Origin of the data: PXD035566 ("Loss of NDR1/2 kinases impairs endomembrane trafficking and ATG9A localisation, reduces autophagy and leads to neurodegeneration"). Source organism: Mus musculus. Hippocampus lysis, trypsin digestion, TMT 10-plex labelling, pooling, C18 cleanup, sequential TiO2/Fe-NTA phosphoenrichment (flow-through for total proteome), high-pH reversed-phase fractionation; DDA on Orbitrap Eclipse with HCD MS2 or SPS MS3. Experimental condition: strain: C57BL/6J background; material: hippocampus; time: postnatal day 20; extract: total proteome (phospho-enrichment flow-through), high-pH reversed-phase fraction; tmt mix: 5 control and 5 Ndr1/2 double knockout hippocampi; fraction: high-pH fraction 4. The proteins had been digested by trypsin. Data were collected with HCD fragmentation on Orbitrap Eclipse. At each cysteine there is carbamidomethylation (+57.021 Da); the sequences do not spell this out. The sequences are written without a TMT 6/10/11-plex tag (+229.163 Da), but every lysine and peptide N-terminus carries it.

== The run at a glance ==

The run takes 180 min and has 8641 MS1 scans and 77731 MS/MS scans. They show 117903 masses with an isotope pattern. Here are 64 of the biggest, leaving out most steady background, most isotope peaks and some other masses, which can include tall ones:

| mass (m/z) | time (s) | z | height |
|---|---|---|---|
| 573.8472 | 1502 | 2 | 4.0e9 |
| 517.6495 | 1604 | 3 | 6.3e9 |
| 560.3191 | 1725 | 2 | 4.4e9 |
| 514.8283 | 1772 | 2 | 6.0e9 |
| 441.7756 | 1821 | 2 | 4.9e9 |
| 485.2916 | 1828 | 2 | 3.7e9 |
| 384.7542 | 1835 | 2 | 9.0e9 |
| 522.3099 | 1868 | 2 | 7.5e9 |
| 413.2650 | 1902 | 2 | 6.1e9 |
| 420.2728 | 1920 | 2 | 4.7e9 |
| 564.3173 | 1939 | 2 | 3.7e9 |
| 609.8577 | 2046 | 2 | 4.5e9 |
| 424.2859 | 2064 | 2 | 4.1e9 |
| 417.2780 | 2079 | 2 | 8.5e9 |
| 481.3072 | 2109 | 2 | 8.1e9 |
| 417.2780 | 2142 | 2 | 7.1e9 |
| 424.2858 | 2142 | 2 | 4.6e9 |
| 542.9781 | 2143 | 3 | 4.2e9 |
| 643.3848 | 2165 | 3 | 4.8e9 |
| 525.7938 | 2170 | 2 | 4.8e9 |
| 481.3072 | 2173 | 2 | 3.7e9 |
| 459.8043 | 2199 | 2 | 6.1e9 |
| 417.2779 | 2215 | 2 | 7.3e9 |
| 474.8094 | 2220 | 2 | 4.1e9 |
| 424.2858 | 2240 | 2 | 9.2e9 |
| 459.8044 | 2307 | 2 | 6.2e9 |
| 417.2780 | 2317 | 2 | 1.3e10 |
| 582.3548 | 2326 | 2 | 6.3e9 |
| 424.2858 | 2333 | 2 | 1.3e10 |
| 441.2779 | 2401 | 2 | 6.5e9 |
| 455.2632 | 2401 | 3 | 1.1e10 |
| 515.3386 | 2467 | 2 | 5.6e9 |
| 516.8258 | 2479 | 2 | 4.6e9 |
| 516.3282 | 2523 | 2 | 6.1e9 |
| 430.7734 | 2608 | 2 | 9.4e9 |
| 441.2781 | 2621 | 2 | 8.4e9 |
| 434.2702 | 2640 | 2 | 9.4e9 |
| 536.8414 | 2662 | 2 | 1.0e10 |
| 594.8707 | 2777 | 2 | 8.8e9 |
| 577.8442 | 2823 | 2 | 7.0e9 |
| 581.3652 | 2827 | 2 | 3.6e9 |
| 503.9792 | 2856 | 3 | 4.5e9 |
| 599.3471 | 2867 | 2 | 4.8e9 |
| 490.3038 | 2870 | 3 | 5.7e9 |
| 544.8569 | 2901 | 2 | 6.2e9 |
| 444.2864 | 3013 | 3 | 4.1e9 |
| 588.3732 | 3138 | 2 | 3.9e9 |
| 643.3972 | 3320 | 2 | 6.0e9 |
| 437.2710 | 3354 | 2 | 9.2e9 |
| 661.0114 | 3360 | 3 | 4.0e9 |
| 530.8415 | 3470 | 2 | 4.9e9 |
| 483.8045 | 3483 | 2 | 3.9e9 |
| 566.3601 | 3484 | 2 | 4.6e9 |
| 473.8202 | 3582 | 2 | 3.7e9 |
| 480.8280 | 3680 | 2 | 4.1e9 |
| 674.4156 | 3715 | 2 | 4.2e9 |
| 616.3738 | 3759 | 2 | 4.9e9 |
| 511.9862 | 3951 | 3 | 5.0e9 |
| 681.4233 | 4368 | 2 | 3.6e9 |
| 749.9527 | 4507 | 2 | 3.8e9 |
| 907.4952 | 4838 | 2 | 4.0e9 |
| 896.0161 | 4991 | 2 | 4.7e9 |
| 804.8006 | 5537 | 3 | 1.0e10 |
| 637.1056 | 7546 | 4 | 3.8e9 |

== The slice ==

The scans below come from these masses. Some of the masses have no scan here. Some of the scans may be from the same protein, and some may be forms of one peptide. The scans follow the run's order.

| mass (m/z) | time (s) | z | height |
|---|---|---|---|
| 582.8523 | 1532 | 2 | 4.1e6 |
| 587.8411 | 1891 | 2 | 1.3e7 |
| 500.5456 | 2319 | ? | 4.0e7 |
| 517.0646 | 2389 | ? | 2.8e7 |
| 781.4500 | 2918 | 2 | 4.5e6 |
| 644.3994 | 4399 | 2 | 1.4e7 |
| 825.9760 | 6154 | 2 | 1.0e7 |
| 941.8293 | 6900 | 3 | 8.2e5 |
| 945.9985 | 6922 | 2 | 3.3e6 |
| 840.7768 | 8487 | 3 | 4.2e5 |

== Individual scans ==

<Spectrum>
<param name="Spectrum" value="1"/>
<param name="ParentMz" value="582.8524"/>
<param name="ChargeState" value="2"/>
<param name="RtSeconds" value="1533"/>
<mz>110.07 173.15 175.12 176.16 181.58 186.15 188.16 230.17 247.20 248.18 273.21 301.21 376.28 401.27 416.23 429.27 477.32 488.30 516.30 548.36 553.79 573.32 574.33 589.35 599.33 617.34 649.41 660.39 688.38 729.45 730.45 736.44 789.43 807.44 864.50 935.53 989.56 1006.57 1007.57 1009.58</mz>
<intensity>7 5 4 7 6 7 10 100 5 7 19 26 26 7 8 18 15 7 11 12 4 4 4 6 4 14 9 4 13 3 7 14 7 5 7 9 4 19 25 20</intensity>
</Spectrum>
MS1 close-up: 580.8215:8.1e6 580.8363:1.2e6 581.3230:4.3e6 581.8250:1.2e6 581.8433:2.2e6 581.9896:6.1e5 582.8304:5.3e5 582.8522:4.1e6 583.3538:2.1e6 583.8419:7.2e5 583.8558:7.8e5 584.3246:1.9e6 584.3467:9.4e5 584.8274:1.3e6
Candidates, best first:
  AQSTATK (0.99)
Source protein: VPS9 domain-containing protein 1 (Vps9d1, Q8C190)
Interpreted peaks:
- y1, 376.28
- y2, 477.32
- y3, 548.36
- y4, 649.41
- y5, 736.44
- y6, 864.50
- b1, 301.21
- b2, 429.27
- b3, 516.30
- b4, 617.34
- b5, 688.38
- b6, 789.43
- b4-H2O, 599.33
- a1, 273.21
- a2, 401.27
- a3, 488.30
- a4, 589.35
- a5, 660.39
- tag ion, 230.17

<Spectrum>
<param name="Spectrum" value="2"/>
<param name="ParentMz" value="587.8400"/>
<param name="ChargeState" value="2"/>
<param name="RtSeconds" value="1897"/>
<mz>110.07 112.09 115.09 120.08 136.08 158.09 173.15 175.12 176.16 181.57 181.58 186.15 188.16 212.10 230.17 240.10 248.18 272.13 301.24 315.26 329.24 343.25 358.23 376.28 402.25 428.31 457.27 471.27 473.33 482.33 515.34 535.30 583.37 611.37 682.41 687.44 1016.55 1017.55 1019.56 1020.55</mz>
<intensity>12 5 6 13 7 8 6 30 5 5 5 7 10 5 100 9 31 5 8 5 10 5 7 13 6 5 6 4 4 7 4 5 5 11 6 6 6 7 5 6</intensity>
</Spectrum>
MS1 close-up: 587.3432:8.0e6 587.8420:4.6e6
Candidates, best first:
  TALQGATQR (0.40)
Source protein: RasGEF domain family, member 1A (Rasgef1a, A0A0N4SVR5), if the peptide is right
Interpreted peaks:
- y1, 175.12
- b2, 402.25
- b3, 515.34
- y1-NH3, 158.09
- b5-H2O, 682.41
- Imm-R-NH3, 112.09
- tag ion, 230.17

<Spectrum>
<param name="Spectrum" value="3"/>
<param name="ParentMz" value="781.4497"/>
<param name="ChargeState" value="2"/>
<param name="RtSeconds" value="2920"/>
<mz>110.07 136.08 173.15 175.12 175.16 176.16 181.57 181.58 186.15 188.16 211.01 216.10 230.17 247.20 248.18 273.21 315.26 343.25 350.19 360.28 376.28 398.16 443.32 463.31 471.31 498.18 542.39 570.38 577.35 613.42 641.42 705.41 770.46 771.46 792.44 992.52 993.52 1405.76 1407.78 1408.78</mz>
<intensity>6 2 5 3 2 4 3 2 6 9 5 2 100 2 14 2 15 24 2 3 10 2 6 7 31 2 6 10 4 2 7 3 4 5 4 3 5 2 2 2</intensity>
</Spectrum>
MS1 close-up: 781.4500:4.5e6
Candidates, best first:
  LQVAESQNSK (0.99)
Source protein: VPS9 domain-containing protein 1 (Vps9d1, Q8C190)
Interpreted peaks:
- y1, 376.28
- y2, 463.31
- y3, 577.35
- y4, 705.41
- y5, 792.44
- y7, 992.52
- b1, 343.25
- b2, 471.31
- b3, 570.38
- b4, 641.42
- b5, 770.46
- a1, 315.26
- a2, 443.32
- a3, 542.39
- a4, 613.42
- internal SQ, 216.10
- tag ion, 230.17

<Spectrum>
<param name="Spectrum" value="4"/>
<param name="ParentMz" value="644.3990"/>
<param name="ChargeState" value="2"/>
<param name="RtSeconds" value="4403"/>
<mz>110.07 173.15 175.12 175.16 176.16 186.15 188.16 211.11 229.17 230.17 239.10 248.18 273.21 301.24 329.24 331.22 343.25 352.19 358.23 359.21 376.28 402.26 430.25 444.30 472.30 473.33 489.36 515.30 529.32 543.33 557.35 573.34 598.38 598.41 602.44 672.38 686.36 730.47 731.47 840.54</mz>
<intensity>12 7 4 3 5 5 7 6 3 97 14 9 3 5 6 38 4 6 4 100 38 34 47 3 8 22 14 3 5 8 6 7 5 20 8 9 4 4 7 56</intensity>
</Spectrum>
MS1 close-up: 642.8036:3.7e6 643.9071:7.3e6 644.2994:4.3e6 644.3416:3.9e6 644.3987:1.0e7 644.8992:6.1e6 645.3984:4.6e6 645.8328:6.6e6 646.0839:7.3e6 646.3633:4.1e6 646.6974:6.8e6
Candidates, best first: no confident match

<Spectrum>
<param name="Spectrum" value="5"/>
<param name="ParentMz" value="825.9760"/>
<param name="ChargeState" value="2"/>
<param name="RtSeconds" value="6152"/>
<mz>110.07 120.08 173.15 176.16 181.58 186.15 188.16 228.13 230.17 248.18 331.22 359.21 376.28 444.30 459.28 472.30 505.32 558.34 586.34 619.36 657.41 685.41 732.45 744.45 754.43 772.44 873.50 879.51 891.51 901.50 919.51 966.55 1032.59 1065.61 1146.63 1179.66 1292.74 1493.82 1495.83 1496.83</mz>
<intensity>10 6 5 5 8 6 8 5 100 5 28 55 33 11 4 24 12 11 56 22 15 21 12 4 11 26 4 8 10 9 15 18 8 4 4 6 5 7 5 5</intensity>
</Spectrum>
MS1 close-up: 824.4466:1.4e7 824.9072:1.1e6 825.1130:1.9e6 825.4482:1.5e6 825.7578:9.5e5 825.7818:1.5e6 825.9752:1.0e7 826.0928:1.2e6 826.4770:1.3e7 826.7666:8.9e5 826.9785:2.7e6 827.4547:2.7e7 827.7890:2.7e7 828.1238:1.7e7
Candidates, best first:
  ELNVSFINEK (0.99)
Source protein: Choline-phosphate cytidylyltransferase A (Pcyt1a, P49586) (or a close relative)
Interpreted peaks:
- y1, 376.28
- y2, 505.32
- y3, 619.36
- y4, 732.45
- y5, 879.51
- y6, 966.55
- y7, 1065.61
- y8, 1179.66
- y9, 1292.74
- b1, 359.21
- b2, 472.30
- b3, 586.34
- b4, 685.41
- b5, 772.44
- b6, 919.51
- b7, 1032.59
- b8, 1146.63
- b5-H2O, 754.43
- b6-H2O, 901.50
- a1, 331.22
- a2, 444.30
- a3, 558.34
- a4, 657.41
- a5, 744.45
- a6, 891.51
- internal LN, 228.13
- Imm-F, 120.08
- tag ion, 230.17

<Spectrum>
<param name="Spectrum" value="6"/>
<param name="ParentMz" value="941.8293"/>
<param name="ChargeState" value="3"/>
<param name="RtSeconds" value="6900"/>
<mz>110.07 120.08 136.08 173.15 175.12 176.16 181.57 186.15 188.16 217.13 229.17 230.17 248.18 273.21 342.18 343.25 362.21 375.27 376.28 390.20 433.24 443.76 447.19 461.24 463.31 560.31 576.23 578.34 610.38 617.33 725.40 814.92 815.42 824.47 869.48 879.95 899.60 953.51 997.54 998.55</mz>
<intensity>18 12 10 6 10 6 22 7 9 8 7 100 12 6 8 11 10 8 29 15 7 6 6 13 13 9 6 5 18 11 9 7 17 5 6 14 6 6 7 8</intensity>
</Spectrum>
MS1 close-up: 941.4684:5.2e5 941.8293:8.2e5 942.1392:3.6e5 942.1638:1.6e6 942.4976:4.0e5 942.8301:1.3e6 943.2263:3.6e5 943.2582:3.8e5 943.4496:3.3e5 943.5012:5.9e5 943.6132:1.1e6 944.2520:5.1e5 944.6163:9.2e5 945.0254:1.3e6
Candidates, best first:
  CAVGLRQPAPFSDEIEVDFSK (0.99)
Source protein: Choline-phosphate cytidylyltransferase A (Pcyt1a, P49586)
Interpreted peaks:
- y1, 376.28
- y2, 463.31
- y3, 610.38
- y4, 725.40
- y5, 824.47
- y6, 953.51
- b1, 390.20
- b2, 461.24
- b3, 560.31
- b4, 617.33
- b6++, 443.76
- b13++, 814.92
- b6-NH3, 869.48
- b7-NH3, 997.54
- a1, 362.21
- a2, 433.24
- internal PFSD, 447.19
- internal PFSDE, 576.23
- Imm-F, 120.08
- tag ion, 230.17
- b7-NH3 M+1, 998.55

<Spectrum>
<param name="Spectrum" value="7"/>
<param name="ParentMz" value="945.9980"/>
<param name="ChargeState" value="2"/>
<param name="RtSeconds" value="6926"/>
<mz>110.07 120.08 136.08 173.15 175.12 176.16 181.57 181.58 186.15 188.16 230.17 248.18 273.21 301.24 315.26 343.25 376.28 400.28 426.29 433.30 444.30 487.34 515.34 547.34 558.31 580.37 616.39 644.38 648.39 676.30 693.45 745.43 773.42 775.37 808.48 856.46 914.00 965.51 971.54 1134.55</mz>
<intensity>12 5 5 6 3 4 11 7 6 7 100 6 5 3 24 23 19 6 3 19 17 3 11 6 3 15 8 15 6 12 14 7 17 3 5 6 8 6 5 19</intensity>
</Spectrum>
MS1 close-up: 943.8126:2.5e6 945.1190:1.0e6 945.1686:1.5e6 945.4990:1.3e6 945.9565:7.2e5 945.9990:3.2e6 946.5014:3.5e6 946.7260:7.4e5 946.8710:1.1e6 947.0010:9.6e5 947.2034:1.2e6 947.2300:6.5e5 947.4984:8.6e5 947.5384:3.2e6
Candidates, best first:
  ITAEEM[Oxidation]YDIFGK (0.99)
Source protein: Splicing factor 3B subunit 6 (Sf3b6, P59708)
Interpreted peaks:
- y1, 376.28
- y2, 433.30
- y3, 580.37
- y4, 693.45
- y5, 808.48
- y6, 971.54
- b1, 343.25
- b2, 444.30
- b3, 515.34
- b4, 644.38
- b5, 773.42
- b2-H2O, 426.29
- b6-CH4SO, 856.46
- b8-CH4SO, 1134.55
- a1, 315.26
- a3, 487.34
- a4, 616.39
- a5, 745.43
- precursor-CH4SO++, 914.00
- Imm-F, 120.08
- Imm-Y, 136.08
- tag ion, 230.17

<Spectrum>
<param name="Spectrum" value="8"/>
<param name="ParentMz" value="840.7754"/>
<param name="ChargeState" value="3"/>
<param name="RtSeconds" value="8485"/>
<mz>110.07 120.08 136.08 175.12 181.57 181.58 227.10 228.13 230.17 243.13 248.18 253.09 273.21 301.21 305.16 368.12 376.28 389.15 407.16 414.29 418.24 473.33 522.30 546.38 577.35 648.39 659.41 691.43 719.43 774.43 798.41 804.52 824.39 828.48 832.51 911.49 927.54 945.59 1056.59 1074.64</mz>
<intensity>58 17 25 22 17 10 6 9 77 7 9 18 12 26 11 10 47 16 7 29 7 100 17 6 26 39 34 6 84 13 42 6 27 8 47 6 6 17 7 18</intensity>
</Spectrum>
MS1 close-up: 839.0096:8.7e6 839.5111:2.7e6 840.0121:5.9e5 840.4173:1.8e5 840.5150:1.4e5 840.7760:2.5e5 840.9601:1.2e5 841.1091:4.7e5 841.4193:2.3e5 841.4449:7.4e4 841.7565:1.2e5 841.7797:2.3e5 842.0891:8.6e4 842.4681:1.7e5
Candidates, best first:
  ALYAAILEYEQDHDWPK (0.99)
Source protein: VPS9 domain-containing protein 1 (Vps9d1, Q8C190)
Interpreted peaks:
- y1, 376.28
- y2, 473.33
- y3, 659.41
- y4, 774.43
- y5, 911.49
- b1, 301.21
- b2, 414.29
- b3, 577.35
- b4, 648.39
- b5, 719.43
- b6, 832.51
- b7, 945.59
- b8, 1074.64
- a1, 273.21
- a5, 691.43
- a6, 804.52
- internal LE, 243.13
- internal DH, 253.09
- internal DHD, 368.12
- Imm-H, 110.07
- Imm-Y, 136.08
- tag ion, 230.17

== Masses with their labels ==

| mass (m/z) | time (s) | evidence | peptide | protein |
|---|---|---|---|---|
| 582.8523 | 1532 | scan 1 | AQSTATK | Vps9d1 |
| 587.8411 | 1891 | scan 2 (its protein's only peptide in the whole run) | TALQGATQR (only a guess) | Rasgef1a, if the peptide is right (rests on one peptide) |
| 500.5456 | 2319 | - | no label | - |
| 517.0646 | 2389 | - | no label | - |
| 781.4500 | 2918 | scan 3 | LQVAESQNSK | Vps9d1 |
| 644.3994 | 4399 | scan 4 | no label | - |
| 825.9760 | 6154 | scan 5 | ELNVSFINEK | Pcyt1a (or a close relative) |
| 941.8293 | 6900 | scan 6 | CAVGLRQPAPFSDEIEVDFSK | Pcyt1a |
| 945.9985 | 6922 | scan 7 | ITAEEM[Oxidation]YDIFGK | Sf3b6 |
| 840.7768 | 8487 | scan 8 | ALYAAILEYEQDHDWPK | Vps9d1 |

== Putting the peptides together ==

- Scans 1, 3 and 8: 3 peptides of VPS9 domain-containing protein 1 (Vps9d1, Q8C190). These scans cover residues 82-88, 134-143 and 237-253 of its 649 residues.
- Scans 5 and 6: 2 peptides of Choline-phosphate cytidylyltransferase A (Pcyt1a, P49586). These scans cover residues 37-57 and 229-238 of its 367 residues. 1 of the peptides could also come from a close relative.